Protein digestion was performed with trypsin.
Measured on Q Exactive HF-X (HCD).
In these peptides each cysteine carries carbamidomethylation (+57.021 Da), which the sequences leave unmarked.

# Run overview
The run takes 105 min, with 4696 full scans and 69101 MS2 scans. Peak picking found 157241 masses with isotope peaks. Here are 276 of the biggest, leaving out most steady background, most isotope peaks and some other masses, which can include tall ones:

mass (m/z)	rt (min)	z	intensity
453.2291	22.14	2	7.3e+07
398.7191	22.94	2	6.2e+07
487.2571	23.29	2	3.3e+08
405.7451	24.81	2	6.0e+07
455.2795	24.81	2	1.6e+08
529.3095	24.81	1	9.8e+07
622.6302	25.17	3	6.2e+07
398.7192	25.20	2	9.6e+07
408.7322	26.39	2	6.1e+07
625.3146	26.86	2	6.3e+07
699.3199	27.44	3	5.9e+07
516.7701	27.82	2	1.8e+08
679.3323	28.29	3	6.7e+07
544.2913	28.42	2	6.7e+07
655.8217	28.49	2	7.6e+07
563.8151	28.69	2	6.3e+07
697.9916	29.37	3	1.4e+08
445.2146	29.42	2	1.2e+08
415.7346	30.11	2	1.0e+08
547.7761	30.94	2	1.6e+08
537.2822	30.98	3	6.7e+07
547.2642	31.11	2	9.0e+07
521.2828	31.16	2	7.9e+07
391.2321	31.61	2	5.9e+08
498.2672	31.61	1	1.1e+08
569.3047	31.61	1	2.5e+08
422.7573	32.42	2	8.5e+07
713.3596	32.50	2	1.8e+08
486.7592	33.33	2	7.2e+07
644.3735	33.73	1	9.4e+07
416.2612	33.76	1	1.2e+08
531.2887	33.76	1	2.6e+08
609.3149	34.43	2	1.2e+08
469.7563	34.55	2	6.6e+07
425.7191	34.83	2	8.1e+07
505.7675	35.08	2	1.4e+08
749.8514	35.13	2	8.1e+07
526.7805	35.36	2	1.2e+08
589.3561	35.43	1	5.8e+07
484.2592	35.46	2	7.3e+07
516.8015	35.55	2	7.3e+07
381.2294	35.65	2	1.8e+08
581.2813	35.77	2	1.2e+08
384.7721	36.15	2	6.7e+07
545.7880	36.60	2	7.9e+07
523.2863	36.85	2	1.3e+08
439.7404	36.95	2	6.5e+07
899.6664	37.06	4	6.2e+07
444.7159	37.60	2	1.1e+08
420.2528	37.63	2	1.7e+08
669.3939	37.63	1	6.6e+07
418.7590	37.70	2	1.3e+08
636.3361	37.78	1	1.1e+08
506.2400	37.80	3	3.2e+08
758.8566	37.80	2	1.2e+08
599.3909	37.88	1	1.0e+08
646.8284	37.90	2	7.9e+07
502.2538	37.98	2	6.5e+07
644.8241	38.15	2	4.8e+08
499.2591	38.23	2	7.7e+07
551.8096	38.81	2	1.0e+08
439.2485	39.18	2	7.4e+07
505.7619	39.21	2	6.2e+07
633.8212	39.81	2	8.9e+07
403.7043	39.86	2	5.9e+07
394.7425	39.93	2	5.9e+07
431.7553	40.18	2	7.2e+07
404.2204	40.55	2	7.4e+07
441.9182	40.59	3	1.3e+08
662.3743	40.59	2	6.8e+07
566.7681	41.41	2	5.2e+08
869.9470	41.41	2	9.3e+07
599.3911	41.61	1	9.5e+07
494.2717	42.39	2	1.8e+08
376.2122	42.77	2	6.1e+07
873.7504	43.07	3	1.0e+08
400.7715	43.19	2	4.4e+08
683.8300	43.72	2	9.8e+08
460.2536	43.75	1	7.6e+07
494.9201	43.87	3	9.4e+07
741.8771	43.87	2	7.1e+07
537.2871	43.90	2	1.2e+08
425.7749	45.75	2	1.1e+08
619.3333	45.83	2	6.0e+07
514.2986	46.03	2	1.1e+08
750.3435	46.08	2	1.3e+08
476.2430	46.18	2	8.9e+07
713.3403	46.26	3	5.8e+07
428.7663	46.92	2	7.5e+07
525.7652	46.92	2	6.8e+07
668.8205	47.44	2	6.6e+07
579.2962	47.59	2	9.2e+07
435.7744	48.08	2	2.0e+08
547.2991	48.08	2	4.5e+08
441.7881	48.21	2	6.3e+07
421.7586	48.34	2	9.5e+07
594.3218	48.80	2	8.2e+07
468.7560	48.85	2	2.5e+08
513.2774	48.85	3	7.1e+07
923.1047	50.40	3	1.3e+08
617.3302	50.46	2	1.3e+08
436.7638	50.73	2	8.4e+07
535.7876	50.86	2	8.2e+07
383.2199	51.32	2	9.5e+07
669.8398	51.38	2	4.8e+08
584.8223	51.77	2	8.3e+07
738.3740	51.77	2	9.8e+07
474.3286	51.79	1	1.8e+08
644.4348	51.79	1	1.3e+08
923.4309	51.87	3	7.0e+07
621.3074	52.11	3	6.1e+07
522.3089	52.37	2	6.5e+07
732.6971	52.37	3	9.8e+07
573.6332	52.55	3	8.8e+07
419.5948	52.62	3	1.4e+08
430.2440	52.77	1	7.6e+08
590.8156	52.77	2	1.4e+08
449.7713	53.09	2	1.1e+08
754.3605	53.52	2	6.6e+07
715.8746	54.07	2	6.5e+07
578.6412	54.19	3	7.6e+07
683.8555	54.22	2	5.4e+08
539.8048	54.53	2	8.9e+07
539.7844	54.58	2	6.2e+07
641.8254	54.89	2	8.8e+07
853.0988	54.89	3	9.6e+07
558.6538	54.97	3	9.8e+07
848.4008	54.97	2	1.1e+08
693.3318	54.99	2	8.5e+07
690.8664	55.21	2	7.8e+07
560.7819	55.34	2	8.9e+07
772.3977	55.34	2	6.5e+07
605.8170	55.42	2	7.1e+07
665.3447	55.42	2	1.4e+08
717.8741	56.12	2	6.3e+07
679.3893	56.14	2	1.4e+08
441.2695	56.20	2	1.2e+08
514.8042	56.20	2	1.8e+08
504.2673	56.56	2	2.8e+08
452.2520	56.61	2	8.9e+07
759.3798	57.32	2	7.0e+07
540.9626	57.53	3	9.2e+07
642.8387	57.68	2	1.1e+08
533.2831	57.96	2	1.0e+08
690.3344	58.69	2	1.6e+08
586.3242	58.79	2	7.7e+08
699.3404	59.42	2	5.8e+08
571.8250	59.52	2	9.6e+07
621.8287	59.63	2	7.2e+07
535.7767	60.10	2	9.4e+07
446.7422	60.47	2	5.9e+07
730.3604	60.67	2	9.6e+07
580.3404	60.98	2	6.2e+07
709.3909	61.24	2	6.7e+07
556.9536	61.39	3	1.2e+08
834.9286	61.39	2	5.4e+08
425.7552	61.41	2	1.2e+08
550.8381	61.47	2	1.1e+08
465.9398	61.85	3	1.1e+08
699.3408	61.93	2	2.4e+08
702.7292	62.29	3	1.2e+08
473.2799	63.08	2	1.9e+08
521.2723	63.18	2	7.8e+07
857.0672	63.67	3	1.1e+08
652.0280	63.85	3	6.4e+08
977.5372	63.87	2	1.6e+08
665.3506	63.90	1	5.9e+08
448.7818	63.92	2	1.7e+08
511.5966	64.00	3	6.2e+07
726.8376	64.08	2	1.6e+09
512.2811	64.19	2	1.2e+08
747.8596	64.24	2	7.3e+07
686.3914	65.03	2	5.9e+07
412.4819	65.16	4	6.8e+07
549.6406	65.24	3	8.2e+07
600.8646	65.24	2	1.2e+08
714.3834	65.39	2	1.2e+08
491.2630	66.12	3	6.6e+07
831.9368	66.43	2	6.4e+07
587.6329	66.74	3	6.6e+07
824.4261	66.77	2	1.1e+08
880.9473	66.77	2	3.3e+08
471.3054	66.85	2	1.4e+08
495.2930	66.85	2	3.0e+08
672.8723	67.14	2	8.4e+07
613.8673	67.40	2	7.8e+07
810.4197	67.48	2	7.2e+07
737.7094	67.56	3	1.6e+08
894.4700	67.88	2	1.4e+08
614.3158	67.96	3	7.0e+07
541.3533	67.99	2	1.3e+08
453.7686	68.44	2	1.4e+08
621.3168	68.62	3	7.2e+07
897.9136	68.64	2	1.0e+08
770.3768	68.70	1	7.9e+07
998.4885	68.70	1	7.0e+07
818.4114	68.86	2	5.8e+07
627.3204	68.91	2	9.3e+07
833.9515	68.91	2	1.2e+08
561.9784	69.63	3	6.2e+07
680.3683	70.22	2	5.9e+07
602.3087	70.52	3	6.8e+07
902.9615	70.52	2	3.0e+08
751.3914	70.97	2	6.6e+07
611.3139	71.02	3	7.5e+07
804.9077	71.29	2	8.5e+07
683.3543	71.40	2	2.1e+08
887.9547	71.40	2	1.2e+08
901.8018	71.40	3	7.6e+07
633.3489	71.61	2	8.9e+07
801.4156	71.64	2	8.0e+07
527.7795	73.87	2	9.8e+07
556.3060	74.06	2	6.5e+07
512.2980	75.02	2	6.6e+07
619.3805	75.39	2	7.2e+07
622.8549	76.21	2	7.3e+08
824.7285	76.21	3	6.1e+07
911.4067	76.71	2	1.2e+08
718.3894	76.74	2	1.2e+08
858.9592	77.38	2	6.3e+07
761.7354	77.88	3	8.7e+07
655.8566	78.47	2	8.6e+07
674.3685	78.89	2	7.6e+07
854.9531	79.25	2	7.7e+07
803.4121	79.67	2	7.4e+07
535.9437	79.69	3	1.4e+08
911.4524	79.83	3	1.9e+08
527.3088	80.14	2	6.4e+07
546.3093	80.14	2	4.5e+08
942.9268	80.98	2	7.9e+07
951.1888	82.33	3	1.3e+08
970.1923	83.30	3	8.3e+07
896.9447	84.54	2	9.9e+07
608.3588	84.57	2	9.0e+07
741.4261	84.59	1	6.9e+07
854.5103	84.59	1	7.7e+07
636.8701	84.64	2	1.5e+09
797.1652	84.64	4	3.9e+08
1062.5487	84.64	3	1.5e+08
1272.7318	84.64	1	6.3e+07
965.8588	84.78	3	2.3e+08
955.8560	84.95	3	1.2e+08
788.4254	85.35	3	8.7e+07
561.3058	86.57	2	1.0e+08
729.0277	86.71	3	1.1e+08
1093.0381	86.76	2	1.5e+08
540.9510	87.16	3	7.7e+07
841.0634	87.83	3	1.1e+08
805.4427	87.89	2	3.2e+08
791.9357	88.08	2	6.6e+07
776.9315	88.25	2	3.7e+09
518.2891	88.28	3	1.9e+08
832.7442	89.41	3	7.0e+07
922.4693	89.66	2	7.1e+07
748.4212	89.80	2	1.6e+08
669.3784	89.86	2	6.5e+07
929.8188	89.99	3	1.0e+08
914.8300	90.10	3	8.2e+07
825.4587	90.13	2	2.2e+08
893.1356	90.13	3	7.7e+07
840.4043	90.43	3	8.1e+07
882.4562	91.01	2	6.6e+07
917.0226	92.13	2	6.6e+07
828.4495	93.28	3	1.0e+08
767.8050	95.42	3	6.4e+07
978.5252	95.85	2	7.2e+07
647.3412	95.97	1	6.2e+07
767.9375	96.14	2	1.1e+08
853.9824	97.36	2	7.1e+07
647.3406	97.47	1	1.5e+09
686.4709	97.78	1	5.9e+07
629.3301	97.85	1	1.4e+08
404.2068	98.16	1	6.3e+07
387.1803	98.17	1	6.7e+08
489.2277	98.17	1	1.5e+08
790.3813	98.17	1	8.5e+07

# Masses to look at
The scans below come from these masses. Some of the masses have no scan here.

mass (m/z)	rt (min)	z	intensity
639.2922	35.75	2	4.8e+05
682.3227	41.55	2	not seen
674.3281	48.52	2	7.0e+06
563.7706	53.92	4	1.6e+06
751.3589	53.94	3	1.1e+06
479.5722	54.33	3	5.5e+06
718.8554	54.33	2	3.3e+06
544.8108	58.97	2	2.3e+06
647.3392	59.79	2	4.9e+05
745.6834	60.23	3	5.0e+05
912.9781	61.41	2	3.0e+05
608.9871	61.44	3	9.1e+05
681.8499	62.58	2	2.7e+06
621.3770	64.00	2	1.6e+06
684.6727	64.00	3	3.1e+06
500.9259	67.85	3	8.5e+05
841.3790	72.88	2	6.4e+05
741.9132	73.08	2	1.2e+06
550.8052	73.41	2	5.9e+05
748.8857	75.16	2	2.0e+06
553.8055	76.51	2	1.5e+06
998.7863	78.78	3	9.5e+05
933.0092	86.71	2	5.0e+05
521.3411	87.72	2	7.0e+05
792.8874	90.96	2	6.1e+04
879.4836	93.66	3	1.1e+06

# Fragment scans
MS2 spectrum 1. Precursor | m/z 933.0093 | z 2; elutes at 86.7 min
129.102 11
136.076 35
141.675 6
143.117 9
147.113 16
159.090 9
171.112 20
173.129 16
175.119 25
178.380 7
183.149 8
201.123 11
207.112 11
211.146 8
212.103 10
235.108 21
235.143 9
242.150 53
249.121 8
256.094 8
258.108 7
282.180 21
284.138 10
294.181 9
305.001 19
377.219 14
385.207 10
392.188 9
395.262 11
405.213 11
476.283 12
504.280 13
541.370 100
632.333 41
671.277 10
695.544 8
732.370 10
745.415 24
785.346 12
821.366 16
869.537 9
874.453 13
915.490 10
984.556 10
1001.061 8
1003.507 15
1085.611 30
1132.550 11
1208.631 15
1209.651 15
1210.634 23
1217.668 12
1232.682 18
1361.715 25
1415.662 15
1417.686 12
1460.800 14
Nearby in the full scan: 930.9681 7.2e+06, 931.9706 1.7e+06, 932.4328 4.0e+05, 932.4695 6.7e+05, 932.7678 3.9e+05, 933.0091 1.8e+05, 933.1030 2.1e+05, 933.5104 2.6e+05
Candidate: GIAYVEFTDASAVPLAIK
Match probability: 0.99
Explained peaks: y1 (147.113) | y5 (541.370) | y9 (869.537) | y10 (984.556) | y11 (1085.611) | y12 (1232.682) | y13 (1361.715) | y14 (1460.800) | b2 (171.112) | b3 (242.150) | b4 (405.213) | b5 (504.280) | y1-H2O (129.102) | a2 (143.117) | a4 (377.219) | a5 (476.283) | int. PLA (282.180) | int. PLAI (395.262) | imm Y (136.076)

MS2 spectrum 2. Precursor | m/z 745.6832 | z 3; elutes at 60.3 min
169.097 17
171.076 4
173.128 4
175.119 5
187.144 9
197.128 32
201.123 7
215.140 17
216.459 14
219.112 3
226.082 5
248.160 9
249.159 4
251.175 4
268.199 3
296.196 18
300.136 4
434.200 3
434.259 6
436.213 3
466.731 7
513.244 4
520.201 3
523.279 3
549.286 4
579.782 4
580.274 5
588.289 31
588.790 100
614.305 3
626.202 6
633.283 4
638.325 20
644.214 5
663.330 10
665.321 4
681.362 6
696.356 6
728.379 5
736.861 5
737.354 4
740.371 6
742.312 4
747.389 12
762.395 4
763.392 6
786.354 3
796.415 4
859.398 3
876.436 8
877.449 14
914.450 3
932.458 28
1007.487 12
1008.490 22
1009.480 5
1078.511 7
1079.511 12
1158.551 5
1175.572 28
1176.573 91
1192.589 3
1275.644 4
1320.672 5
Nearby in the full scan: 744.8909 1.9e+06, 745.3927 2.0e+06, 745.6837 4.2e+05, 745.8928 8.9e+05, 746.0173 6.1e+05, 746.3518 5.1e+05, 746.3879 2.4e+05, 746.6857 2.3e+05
Candidate: [Gln->pyro-Glu]-QNSDDTLSAQFIPHEEGVHK
Match probability: 0.90
Explained peaks: y8 (932.458) | y8 2+ (466.731) | y9 2+ (523.279) | y11 (1320.672) | y12 2+ (696.356) | y14 2+ (796.415) | b2 (226.082) | b6 (644.214) | y8-H2O (914.450) | y10-NH3 (1175.572) | y10-NH3 2+ (588.289) | b6-H2O (626.202)

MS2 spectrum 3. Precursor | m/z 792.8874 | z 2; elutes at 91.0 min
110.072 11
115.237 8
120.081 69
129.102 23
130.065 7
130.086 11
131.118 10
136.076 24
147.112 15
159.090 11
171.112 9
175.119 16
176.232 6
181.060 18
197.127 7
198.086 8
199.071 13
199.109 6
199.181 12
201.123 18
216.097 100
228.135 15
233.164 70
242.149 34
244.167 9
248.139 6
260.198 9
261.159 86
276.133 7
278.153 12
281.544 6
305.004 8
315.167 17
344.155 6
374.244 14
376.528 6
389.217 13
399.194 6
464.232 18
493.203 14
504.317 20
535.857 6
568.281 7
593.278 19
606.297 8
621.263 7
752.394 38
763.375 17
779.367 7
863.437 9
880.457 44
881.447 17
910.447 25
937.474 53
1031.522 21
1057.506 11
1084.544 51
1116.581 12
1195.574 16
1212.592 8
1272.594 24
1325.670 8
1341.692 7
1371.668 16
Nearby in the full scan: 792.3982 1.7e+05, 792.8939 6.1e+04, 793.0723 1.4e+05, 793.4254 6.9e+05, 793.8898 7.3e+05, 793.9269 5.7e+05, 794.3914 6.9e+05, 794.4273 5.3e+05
Candidate: no peptide assigned

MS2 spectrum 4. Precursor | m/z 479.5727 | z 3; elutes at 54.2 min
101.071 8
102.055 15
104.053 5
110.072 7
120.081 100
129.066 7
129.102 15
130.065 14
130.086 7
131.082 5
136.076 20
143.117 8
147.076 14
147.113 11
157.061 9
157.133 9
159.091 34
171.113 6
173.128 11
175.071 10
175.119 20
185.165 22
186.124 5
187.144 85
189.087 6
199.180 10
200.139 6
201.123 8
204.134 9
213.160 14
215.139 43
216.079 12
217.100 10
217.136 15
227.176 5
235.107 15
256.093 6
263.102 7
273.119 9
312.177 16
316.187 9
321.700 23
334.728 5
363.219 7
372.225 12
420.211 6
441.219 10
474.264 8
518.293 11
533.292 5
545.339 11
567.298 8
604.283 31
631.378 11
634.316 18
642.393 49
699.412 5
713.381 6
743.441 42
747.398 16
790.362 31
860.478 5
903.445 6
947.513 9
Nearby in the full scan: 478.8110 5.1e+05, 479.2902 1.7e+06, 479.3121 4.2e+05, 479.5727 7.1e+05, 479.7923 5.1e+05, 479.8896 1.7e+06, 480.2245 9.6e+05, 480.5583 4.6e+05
Candidate: SSEWSLLSDREK
Match probability: 0.99
Explained peaks: y1 (147.113) | y5 (634.316) | y6 (747.398) | y7 (860.478) | y8 (947.513) | y8 2+ (474.264) | y9 2+ (567.298) | b2 (175.071) | y1-H2O (129.102) | y1-NH3 (130.086) | b2-H2O (157.061) | a2 (147.076) | imm E (102.055) | imm W (159.091)

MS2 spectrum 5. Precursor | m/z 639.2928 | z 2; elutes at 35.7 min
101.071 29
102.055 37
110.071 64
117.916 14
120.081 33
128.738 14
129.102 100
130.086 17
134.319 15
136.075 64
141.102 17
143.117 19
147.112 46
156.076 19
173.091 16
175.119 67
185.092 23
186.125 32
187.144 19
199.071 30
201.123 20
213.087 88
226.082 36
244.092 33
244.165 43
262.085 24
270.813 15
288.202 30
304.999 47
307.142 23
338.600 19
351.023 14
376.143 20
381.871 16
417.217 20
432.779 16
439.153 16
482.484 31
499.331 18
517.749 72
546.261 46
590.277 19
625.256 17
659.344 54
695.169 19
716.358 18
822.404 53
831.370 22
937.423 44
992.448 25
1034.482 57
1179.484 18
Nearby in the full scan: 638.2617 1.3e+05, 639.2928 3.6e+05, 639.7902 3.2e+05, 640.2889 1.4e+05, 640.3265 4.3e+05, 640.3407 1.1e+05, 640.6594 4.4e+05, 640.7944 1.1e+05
Candidate: no confident match

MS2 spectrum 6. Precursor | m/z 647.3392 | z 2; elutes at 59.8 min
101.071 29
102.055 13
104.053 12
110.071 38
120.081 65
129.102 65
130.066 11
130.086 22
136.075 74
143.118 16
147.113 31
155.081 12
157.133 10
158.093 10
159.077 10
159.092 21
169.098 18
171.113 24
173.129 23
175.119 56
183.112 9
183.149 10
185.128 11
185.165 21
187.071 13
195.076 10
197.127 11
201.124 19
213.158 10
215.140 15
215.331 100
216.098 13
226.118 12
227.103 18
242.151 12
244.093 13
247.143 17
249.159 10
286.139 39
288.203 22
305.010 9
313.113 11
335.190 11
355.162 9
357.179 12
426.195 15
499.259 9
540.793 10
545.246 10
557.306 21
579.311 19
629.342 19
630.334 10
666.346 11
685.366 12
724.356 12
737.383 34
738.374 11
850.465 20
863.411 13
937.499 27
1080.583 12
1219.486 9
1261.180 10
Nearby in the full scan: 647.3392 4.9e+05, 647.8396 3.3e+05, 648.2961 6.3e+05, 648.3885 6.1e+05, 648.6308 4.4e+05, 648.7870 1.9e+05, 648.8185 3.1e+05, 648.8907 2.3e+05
Candidate: LGDASIASPFTSK
Match probability: 0.99
Explained peaks: y1 (147.113) | y3 (335.190) | y5 (579.311) | y6 (666.346) | y7 (737.383) | y8 (850.465) | y9 (937.499) | b2 (171.113) | b3 (286.139) | b4 (357.179) | y1-H2O (129.102) | y1-NH3 (130.086) | b5-H2O (426.195) | a2 (143.118) | int. GDA (244.093) | imm F (120.081)

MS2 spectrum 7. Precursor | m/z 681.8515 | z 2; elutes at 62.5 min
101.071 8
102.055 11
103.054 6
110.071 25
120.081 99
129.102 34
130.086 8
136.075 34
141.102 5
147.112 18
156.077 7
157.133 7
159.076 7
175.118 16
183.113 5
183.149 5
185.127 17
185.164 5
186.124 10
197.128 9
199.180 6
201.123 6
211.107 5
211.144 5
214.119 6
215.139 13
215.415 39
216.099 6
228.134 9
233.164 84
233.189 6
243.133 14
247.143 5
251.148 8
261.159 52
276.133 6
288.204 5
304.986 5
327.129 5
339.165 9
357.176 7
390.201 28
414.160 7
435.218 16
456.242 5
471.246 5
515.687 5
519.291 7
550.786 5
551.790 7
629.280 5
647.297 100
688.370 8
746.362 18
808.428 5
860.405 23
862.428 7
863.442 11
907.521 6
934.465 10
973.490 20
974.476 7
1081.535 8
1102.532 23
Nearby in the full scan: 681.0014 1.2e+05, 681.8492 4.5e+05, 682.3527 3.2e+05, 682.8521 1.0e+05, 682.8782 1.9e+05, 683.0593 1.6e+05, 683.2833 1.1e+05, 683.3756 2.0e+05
Candidate: FIELNVPDNSSK
Match probability: 0.99
Explained peaks: y1 (147.112) | y4 (435.218) | y6 (647.297) | y7 (746.362) | y8 (860.405) | y9 (973.490) | y10 (1102.532) | b2 (261.159) | b3 (390.201) | y1-H2O (129.102) | y1-NH3 (130.086) | y6-H2O (629.280) | a2 (233.164) | int. NV-CO (186.124) | int. VP (197.128) | int. NV (214.119) | int. IE-CO (215.139) | int. LN (228.134) | int. IE (243.133) | int. PDN (327.129) | int. ELN-H2O (339.165) | int. ELN (357.176) | int. PDNS (414.160) | int. ELNV (456.242) | imm E (102.055) | imm F (120.081)

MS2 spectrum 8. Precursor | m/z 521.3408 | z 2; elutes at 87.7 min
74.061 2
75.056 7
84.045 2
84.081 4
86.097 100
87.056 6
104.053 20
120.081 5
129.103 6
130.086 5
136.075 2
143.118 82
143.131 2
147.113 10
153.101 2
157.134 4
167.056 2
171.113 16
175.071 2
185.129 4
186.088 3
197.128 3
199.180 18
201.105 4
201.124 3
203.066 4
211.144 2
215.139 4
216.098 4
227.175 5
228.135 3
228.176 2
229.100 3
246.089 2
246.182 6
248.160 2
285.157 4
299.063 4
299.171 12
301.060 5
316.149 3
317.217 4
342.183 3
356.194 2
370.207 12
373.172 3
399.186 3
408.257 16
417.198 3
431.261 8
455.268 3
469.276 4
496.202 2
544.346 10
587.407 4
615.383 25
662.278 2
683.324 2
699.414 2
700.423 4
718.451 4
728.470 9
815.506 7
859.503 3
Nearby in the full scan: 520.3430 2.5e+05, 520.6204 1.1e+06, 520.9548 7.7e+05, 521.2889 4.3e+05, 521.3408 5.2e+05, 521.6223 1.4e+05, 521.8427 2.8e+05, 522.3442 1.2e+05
Candidate: LLPMLLLTK
Match probability: 0.99
Explained peaks: y1 (147.113) | y2 (248.160) | y5 (587.407) | y6 (718.451) | y7 (815.506) | y7 2+ (408.257) | b2 (227.175) | b4 (455.268) | y1-H2O (129.103) | y1-NH3 (130.086) | a2 (199.180) | int. LPM (342.183) | imm T (74.061) | imm K-NH3 (84.081) | imm L/I (86.097) | imm M (104.053)

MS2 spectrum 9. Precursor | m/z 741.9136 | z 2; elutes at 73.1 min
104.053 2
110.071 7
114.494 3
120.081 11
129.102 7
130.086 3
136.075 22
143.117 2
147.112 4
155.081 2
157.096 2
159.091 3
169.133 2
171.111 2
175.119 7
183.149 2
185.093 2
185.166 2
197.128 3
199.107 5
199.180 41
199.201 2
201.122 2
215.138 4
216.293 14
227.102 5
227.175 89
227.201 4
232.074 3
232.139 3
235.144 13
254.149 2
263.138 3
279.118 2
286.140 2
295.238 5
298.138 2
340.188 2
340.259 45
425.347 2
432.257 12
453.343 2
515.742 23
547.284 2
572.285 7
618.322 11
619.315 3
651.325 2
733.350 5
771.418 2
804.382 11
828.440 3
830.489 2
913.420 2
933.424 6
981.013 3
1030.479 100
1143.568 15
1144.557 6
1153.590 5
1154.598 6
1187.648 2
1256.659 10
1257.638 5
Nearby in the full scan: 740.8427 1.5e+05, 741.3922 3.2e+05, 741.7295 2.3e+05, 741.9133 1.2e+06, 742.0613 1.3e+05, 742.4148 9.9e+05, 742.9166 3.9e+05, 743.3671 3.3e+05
Candidate: LIILPEADADSIGR
Match probability: 0.99
Explained peaks: y1 (175.119) | y2 (232.139) | y4 (432.257) | y5 (547.284) | y6 (618.322) | y7 (733.350) | y8 (804.382) | y9 (933.424) | y10 (1030.479) | y10 2+ (515.742) | y11 (1143.568) | y11 2+ (572.285) | y12 (1256.659) | b2 (227.175) | b3 (340.259) | b4 (453.343) | a2 (199.180) | a4 (425.347) | int. IG-CO (143.117) | int. IG (171.111) | int. PE-CO (199.107) | int. SI (201.122) | int. PE (227.102) | int. PEA (298.138) | int. LPE (340.188)

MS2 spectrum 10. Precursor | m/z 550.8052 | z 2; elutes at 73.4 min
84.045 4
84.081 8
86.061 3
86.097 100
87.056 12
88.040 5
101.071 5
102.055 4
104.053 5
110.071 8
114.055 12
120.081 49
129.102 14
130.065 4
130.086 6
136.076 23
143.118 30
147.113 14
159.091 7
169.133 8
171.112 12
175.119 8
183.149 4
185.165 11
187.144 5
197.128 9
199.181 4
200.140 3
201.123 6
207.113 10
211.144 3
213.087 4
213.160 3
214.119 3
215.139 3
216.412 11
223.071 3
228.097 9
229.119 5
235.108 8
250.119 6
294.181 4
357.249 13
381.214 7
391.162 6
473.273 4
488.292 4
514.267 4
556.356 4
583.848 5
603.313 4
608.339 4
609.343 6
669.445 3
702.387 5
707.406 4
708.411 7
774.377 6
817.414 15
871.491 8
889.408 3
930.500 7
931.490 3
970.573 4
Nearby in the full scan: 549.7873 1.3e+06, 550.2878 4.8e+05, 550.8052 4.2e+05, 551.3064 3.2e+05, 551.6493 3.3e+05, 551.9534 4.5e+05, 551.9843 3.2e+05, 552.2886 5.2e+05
Candidate: GIIDVDMPLK
Match probability: 0.99
Explained peaks: y1 (147.113) | y3 (357.249) | y4 (488.292) | y5 (603.313) | y6 (702.387) | y7 (817.414) | y8 (930.500) | b2 (171.112) | y1-H2O (129.102) | y1-NH3 (130.086) | b4-H2O (381.214) | a2 (143.118) | imm K-NH3 (84.081) | imm L/I (86.097) | imm D (88.040) | imm M (104.053)

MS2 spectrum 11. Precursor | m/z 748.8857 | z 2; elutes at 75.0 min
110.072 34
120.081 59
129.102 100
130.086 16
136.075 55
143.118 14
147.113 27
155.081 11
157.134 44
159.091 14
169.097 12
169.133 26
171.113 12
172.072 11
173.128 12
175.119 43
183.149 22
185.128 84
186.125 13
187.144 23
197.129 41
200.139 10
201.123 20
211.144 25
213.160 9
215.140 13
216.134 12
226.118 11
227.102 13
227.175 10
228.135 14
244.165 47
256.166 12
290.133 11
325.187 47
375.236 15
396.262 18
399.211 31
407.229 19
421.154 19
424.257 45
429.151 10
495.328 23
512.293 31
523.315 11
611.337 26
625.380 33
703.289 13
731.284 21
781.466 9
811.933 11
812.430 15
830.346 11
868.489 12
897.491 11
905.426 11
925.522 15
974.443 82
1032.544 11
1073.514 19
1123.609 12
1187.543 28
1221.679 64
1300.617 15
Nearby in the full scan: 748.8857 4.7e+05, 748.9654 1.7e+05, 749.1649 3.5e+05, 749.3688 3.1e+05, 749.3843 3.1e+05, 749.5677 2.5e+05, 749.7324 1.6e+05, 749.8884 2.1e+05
Candidate: VPLNVPYCFYPK
Match probability: 0.99
Explained peaks: y1 (147.113) | y2 (244.165) | y3 (407.229) | y7 (974.443) | y8 (1073.514) | y9 (1187.543) | b2 (197.129) | b4 (424.257) | b5 (523.315) | y1-H2O (129.102) | y1-NH3 (130.086) | a2 (169.133) | a4 (396.262) | a5 (495.328) | int. PLN (325.187) | int. PYC (421.154) | int. PYCFY (731.284) | imm F (120.081) | imm Y (136.075)

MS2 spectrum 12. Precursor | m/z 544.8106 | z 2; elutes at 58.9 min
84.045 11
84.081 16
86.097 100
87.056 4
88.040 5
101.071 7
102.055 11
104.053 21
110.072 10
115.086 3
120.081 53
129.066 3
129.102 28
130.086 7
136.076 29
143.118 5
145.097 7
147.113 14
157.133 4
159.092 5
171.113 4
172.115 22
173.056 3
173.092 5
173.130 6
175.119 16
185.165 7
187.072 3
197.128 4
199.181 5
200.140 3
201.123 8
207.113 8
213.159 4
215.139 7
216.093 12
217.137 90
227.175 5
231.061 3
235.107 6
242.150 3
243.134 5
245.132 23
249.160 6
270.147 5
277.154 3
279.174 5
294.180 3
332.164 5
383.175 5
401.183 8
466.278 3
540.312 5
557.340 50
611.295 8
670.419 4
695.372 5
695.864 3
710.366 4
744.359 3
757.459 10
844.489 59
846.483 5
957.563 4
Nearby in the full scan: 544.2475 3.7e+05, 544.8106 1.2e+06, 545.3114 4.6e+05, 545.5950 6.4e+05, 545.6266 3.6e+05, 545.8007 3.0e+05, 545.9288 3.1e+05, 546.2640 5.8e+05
Candidate: MISSIPLTAR
Match probability: 0.99
Explained peaks: y1 (175.119) | y5 (557.340) | y5 2+ (279.174) | y6 (670.419) | y7 (757.459) | y8 (844.489) | y9 (957.563) | b2 (245.132) | b3 (332.164) | y5-NH3 (540.312) | b4-H2O (401.183) | a2 (217.137) | int. TA-CO (145.097) | int. TA (173.092) | int. IS-CO (173.130) | int. LT-H2O (197.128) | int. IS (201.123) | int. LT (215.139) | imm L/I (86.097) | imm M (104.053)

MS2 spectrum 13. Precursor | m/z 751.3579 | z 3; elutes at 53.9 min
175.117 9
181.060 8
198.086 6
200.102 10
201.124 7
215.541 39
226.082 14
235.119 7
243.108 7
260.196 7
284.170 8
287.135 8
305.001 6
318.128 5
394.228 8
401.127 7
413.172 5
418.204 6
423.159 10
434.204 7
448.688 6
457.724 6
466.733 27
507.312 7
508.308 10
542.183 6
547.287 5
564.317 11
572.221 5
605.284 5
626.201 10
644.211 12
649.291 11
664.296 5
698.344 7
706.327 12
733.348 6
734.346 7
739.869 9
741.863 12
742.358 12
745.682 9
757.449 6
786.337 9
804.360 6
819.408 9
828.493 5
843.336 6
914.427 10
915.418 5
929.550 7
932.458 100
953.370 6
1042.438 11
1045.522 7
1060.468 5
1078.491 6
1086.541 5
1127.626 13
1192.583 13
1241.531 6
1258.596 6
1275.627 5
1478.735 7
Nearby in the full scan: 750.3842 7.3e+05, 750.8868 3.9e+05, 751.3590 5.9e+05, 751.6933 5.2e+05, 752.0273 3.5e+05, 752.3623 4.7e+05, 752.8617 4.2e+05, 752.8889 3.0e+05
Against scan 2, this peptide measures about 17.02 Da heavier. Shared peaks include that scan's y8 and y8 2+. Moved by the same mass: scan 2's b2 to 243.108.
Candidate: QNSDDTLSAQFIPHEEGVHK
Match probability: 0.90
Explained peaks: y2 (284.170) | y6 (698.344) | y7 2+ (418.204) | y8 (932.458) | y8 2+ (466.733) | y9 (1045.522) | y13 (1478.735) | y13 2+ (739.869) | b2 (243.108) | b10 (1060.468) | y8-NH3 (915.418) | y8-H2O 2+ (457.724) | b2-NH3 (226.082) | b5-H2O (542.183) | b6-NH3 (644.211) | b8-H2O (843.336) | b10-H2O (1042.438) | precursor-NH3 3+ (745.682) | int. SAQ (287.135) | int. SAQF (434.204) | int. PHEEGV (649.291)

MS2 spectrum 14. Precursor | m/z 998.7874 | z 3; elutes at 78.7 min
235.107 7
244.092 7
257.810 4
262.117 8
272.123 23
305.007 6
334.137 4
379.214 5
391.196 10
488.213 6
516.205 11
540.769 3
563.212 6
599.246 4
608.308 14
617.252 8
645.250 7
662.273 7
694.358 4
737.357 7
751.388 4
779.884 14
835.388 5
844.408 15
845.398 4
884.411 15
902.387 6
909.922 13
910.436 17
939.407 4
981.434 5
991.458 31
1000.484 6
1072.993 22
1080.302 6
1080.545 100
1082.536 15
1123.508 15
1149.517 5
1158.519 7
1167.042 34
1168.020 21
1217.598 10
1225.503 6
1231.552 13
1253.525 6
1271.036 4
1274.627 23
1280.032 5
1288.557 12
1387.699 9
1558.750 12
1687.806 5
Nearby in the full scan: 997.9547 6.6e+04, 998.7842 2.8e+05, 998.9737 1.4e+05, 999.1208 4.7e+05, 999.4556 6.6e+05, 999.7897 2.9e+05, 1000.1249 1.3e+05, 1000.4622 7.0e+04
Candidate: VGDFNESTYYMEGNLGHPVFETQFGR
Match probability: 0.99
Explained peaks: y3 (379.214) | y5 (608.308) | y6 (737.357) | y7 (884.411) | y9 (1080.545) | y9 2+ (540.769) | y10 (1217.598) | y11 (1274.627) | y12 (1387.699) | y12 2+ (694.358) | y13 2+ (751.388) | y14 (1558.750) | y14 2+ (779.884) | y15 (1687.806) | y15 2+ (844.408) | y16 2+ (909.922) | y17 2+ (991.458) | y18 2+ (1072.993) | y19 2+ (1123.508) | y20 2+ (1167.042) | y21 2+ (1231.552) | y22 2+ (1288.557) | b3 (272.123) | b6 (662.273) | y15-H2O 2+ (835.388) | y20-NH3 2+ (1158.519) | b5-NH3 (516.205) | b6-NH3 (645.250) | int. NE (244.092) | int. FN (262.117)

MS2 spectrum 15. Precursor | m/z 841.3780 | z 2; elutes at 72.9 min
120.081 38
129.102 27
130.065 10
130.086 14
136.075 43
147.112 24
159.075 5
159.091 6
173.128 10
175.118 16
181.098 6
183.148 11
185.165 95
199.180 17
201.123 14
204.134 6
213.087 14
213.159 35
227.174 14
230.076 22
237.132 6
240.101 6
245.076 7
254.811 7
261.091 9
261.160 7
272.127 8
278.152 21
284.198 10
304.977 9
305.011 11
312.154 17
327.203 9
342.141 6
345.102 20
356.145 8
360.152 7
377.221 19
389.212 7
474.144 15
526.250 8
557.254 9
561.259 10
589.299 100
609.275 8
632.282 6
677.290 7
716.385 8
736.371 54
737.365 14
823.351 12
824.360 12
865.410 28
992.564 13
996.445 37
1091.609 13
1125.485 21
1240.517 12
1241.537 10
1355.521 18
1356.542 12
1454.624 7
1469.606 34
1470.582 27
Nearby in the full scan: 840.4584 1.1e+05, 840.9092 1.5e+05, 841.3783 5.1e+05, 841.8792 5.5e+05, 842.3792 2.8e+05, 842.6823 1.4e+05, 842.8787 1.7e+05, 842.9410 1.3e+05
Candidate: no reliable match

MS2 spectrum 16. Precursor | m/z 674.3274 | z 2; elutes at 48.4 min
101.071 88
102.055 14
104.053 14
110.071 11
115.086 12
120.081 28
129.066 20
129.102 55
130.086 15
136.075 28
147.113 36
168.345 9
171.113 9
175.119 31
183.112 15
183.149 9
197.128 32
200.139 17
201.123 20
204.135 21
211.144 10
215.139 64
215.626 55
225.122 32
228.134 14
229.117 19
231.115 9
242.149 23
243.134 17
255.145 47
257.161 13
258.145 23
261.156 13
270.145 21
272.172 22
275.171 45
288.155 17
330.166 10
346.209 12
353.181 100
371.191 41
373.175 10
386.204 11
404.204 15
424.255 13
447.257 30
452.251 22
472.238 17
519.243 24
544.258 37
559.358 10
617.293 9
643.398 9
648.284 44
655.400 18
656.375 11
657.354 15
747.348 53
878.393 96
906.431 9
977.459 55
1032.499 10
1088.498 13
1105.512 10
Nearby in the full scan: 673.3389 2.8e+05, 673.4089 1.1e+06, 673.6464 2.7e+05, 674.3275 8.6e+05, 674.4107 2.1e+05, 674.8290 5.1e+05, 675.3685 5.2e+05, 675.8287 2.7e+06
Candidate: ELQVMVEDEQK
Match probability: 0.99
Explained peaks: y1 (147.113) | y2 (275.171) | y4 (519.243) | y5 (648.284) | y6 (747.348) | y7 (878.393) | y8 (977.459) | y9 (1105.512) | b2 (243.134) | b3 (371.191) | y1-H2O (129.102) | y1-NH3 (130.086) | y2-H2O (257.161) | y2-NH3 (258.145) | y3-H2O (386.204) | y9-NH3 (1088.498) | y9-H2O 2+ (544.258) | b2-H2O (225.122) | b3-H2O (353.181) | b4-H2O (452.251) | a1 (102.055) | a2 (215.139) | int. QV-CO (200.139) | int. VE-CO (201.123) | int. QV (228.134) | int. VE (229.117) | int. VM (231.115) | int. LQ (242.149) | imm Q (101.071) | imm M (104.053)

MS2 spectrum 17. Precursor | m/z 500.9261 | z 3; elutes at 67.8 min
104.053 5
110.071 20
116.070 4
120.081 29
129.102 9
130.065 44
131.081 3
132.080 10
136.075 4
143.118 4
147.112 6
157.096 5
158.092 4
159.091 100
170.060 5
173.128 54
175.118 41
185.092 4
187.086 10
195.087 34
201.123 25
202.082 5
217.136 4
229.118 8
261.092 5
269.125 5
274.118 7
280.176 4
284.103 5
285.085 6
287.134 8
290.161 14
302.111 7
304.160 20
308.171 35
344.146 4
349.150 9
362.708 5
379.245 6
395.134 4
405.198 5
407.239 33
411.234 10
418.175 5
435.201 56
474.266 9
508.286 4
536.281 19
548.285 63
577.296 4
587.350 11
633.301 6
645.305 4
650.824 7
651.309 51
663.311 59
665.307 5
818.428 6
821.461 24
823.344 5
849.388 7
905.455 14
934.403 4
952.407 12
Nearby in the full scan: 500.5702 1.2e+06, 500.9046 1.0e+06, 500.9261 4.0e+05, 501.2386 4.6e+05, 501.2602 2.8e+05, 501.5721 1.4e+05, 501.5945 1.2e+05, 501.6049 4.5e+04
Candidate: TVFSNMPHLGLER
Match probability: 0.99
Explained peaks: y1 (175.118) | y2 (304.160) | y4 (474.266) | y5 (587.350) | y6 2+ (362.708) | y7 (821.461) | y7 2+ (411.234) | y10 2+ (577.296) | y11 2+ (650.824) | b2 (201.123) | y1-NH3 (158.092) | y2-NH3 (287.134) | a2 (173.128) | int. FSN (349.150) | imm M (104.053) | imm H (110.071) | imm F (120.081)
Looks chimeric with: HGIVEDWDLMER (3+, m/z 500.57): b2 (195.087) | b3 (308.171) | b4 (407.239) | y3 (435.201) | b5 (536.281) | y4 (548.285) | b6 (651.309) | y5 (663.311) | y6 (849.388)

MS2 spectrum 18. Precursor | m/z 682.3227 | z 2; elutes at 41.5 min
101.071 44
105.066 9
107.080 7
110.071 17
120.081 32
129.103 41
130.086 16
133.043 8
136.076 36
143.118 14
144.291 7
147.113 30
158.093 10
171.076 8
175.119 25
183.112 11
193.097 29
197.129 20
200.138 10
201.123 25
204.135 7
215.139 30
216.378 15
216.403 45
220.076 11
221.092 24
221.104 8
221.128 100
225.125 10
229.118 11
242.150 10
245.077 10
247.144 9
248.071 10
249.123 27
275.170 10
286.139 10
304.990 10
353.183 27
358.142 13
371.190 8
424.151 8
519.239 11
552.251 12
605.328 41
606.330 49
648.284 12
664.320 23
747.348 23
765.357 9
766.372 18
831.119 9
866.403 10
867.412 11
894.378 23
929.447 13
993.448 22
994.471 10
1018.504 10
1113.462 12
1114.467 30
Against scan 16, this peptide measures about 15.99 Da heavier. The peaks in common include that scan's b3, y1, y2, y4, y5 and y6. Shifted by that mass: scan 16's y7 to 894.378, y8 to 993.448.
Candidate: ELQVM[Oxidation]VEDEQK
Match probability: 0.99
Explained peaks: y1 (147.113) | y2 (275.170) | y4 (519.239) | y5 (648.284) | y6 (747.348) | y7 (894.378) | y8 (993.448) | b3 (371.190) | y1-H2O (129.103) | y1-NH3 (130.086) | y8-CH4SO (929.447) | y9-H2O 2+ (552.251) | b2-H2O (225.125) | b3-H2O (353.183) | a2 (215.139) | imm Q (101.071)

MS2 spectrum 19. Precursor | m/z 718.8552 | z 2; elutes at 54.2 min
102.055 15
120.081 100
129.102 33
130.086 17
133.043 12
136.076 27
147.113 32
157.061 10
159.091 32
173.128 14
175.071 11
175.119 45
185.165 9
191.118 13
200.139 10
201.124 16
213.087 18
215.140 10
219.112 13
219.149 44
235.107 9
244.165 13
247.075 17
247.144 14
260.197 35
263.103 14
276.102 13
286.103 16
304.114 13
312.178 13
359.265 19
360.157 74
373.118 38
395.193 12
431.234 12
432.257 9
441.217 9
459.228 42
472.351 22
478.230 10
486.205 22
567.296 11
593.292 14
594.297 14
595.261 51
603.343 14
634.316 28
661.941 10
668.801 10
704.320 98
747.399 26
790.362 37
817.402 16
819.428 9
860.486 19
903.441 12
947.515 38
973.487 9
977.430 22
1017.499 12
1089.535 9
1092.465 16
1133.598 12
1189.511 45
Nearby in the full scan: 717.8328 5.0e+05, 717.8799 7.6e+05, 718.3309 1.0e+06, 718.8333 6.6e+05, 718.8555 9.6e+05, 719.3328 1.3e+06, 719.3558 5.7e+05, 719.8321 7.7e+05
The same neutral mass as scan 4, in a different charge state and at about the same time. The peaks in common include that scan's b2, y1, y5, y6, y7, y8 and y9 2+.
Candidate: SSEWSLLSDREK
Match probability: 0.99
Explained peaks: y1 (147.113) | y3 (432.257) | y5 (634.316) | y6 (747.399) | y7 (860.486) | y8 (947.515) | y9 (1133.598) | y9 2+ (567.296) | b2 (175.071) | b3 (304.114) | y1-H2O (129.102) | y1-NH3 (130.086) | b2-H2O (157.061) | b3-H2O (286.103) | imm E (102.055) | imm W (159.091)

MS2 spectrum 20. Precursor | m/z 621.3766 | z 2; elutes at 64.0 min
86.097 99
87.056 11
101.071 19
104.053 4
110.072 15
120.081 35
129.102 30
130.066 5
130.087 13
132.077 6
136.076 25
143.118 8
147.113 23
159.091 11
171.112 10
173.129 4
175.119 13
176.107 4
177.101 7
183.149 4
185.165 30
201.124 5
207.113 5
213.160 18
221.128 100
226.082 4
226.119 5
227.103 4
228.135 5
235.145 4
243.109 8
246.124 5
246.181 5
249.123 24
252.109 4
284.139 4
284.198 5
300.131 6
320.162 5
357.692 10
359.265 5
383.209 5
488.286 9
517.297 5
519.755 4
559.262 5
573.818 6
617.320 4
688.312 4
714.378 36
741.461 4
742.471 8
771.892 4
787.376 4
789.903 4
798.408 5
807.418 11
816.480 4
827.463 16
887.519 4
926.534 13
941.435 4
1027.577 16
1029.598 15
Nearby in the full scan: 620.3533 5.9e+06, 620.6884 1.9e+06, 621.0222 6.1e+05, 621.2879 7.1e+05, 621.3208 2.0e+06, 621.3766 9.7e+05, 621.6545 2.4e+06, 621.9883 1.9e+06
Candidate: no reliable match
Some peaks fit a peptide that may have been co-isolated: TFAYTNHTVLPEALER (3+, m/z 621.32): y1 (175.119) | b2 (249.123) | b3 (320.162) | y4 (488.286) | y6 (714.378) | y7 (827.463) | y8 (926.534) | y9 (1027.577)

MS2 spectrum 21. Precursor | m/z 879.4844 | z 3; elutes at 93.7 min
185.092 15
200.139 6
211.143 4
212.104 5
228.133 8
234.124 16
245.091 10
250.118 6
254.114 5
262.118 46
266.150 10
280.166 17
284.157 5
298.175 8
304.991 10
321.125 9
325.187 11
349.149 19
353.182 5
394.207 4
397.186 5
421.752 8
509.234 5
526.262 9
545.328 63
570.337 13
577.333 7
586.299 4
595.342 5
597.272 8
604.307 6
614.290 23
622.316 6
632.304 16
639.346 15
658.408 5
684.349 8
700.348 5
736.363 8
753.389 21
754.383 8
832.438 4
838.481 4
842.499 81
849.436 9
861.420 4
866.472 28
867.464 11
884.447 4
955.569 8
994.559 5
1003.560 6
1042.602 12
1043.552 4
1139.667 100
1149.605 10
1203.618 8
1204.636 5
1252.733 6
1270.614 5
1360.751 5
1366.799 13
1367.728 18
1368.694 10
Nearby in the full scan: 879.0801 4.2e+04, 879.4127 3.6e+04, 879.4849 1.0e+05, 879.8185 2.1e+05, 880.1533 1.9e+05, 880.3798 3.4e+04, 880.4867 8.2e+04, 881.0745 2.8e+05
Candidate: NFSPSVPNLSNINLPSLPSLPTSIK
Match probability: 0.90
Explained peaks: y5 (545.328) | y6 (658.408) | y8 (842.499) | y8 2+ (421.752) | y9 (955.569) | y10 (1042.602) | y11 (1139.667) | y11 2+ (570.337) | y12 (1252.733) | y13 (1366.799) | b2 (262.118) | b3 (349.149) | b6 (632.304) | y19-NH3 2+ (994.559) | b2-NH3 (245.091) | b6-H2O (614.290) | a2 (234.124) | a6 (604.307) | int. SP (185.092) | int. NL-CO (200.139) | int. LP (211.143) | int. PN (212.104) | int. NL (228.133) | int. LPS-H2O (280.166) | int. LPS (298.175) | int. PNL (325.187) | int. PNLSN (526.262) | int. PSLPSL (595.342) | int. PNLSNI (639.346)

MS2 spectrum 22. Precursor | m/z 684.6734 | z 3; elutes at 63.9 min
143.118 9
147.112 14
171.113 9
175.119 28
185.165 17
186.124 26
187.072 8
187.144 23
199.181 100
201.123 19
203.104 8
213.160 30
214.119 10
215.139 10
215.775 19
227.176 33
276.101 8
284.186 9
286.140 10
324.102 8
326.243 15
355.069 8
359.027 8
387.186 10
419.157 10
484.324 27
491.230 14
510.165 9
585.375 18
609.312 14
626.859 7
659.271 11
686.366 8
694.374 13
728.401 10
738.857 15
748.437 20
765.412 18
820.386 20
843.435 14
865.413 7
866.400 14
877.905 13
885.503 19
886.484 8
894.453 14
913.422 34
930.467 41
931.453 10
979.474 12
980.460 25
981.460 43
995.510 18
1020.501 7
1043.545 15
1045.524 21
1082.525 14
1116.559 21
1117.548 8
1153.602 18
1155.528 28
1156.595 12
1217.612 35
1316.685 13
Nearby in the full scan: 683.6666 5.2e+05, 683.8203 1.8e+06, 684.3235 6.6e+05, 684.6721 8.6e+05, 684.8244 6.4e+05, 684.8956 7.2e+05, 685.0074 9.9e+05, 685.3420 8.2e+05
Candidate: LIADYCVTACHYTPVVR[Methyl]
Match probability: 0.30
Explained peaks: y4 (484.324) | y5 (585.375) | y6 (748.437) | y7 (885.503) | y8 (1045.524) | y9 (1116.559) | y10 (1217.612) | y10 2+ (609.312) | y11 (1316.685) | y12 2+ (738.857) | y13 2+ (820.386) | y14 2+ (877.905) | y15 2+ (913.422) | b2 (227.176) | y5-H2O 2+ (284.186) | a2 (199.181) | int. ADYC (510.165)

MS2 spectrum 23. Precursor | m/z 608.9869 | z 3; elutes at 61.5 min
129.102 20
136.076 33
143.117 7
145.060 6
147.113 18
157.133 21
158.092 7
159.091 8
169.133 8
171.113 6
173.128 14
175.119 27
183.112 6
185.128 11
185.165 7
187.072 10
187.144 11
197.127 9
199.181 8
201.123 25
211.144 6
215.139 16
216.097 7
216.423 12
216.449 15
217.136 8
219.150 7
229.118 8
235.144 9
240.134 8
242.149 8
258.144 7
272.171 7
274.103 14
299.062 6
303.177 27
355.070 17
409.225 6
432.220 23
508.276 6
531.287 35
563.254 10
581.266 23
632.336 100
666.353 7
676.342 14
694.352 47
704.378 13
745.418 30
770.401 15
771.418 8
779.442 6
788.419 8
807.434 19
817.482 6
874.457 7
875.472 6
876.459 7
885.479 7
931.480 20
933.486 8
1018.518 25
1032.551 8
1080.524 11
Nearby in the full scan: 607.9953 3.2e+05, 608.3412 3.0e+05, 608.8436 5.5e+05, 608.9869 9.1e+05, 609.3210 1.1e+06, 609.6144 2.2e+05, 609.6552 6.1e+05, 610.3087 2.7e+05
Candidate: EGHSVALLSGEITVEQR
Match probability: 0.99
Explained peaks: y1 (175.119) | y2 (303.177) | y3 (432.220) | y4 (531.287) | y5 (632.336) | y6 (745.418) | y7 (874.457) | y8 (931.480) | y9 (1018.518) | b2 (187.072) | b6 (581.266) | b7 (694.352) | b8 (807.434) | b11 (1080.524) | y1-NH3 (158.092) | b6-H2O (563.254) | b7-H2O (676.342) | b9-H2O (876.459) | b10-H2O (933.486) | a7 (666.353) | a8 (779.442) | int. VA-CO (143.117) | int. SG (145.060) | int. AL-CO (157.133) | int. VA (171.113) | int. LS-CO (173.128) | int. LS-H2O (183.112) | int. AL (185.128) | int. IT-CO (187.144) | int. IT-H2O (197.127) | int. LS (201.123) | int. IT (215.139) | int. VE (229.118) | int. SVA-H2O (240.134) | int. SVA (258.144) | int. SGE (274.103)

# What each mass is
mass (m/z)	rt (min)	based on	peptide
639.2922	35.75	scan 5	unknown
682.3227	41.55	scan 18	ELQVM[Oxidation]VEDEQK
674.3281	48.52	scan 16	ELQVMVEDEQK
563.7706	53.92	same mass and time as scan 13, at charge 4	QNSDDTLSAQFIPHEEGVHK
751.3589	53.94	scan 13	QNSDDTLSAQFIPHEEGVHK
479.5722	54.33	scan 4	SSEWSLLSDREK
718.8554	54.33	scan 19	SSEWSLLSDREK
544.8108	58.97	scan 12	MISSIPLTAR
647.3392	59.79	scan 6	LGDASIASPFTSK
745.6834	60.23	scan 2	[Gln->pyro-Glu]-QNSDDTLSAQFIPHEEGVHK
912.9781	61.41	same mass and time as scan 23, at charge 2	EGHSVALLSGEITVEQR
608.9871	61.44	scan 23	EGHSVALLSGEITVEQR
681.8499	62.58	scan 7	FIELNVPDNSSK
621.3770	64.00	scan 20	unknown
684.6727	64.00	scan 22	LIADYCVTACHYTPVVR[Methyl] (only a guess)
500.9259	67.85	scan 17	TVFSNMPHLGLER
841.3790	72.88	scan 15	unknown
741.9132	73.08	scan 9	LIILPEADADSIGR
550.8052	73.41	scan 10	GIIDVDMPLK
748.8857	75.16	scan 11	VPLNVPYCFYPK
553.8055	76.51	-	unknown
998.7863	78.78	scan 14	VGDFNESTYYMEGNLGHPVFETQFGR
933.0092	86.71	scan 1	GIAYVEFTDASAVPLAIK
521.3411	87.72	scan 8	LLPMLLLTK
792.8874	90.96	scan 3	unknown
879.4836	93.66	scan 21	NFSPSVPNLSNINLPSLPSLPTSIK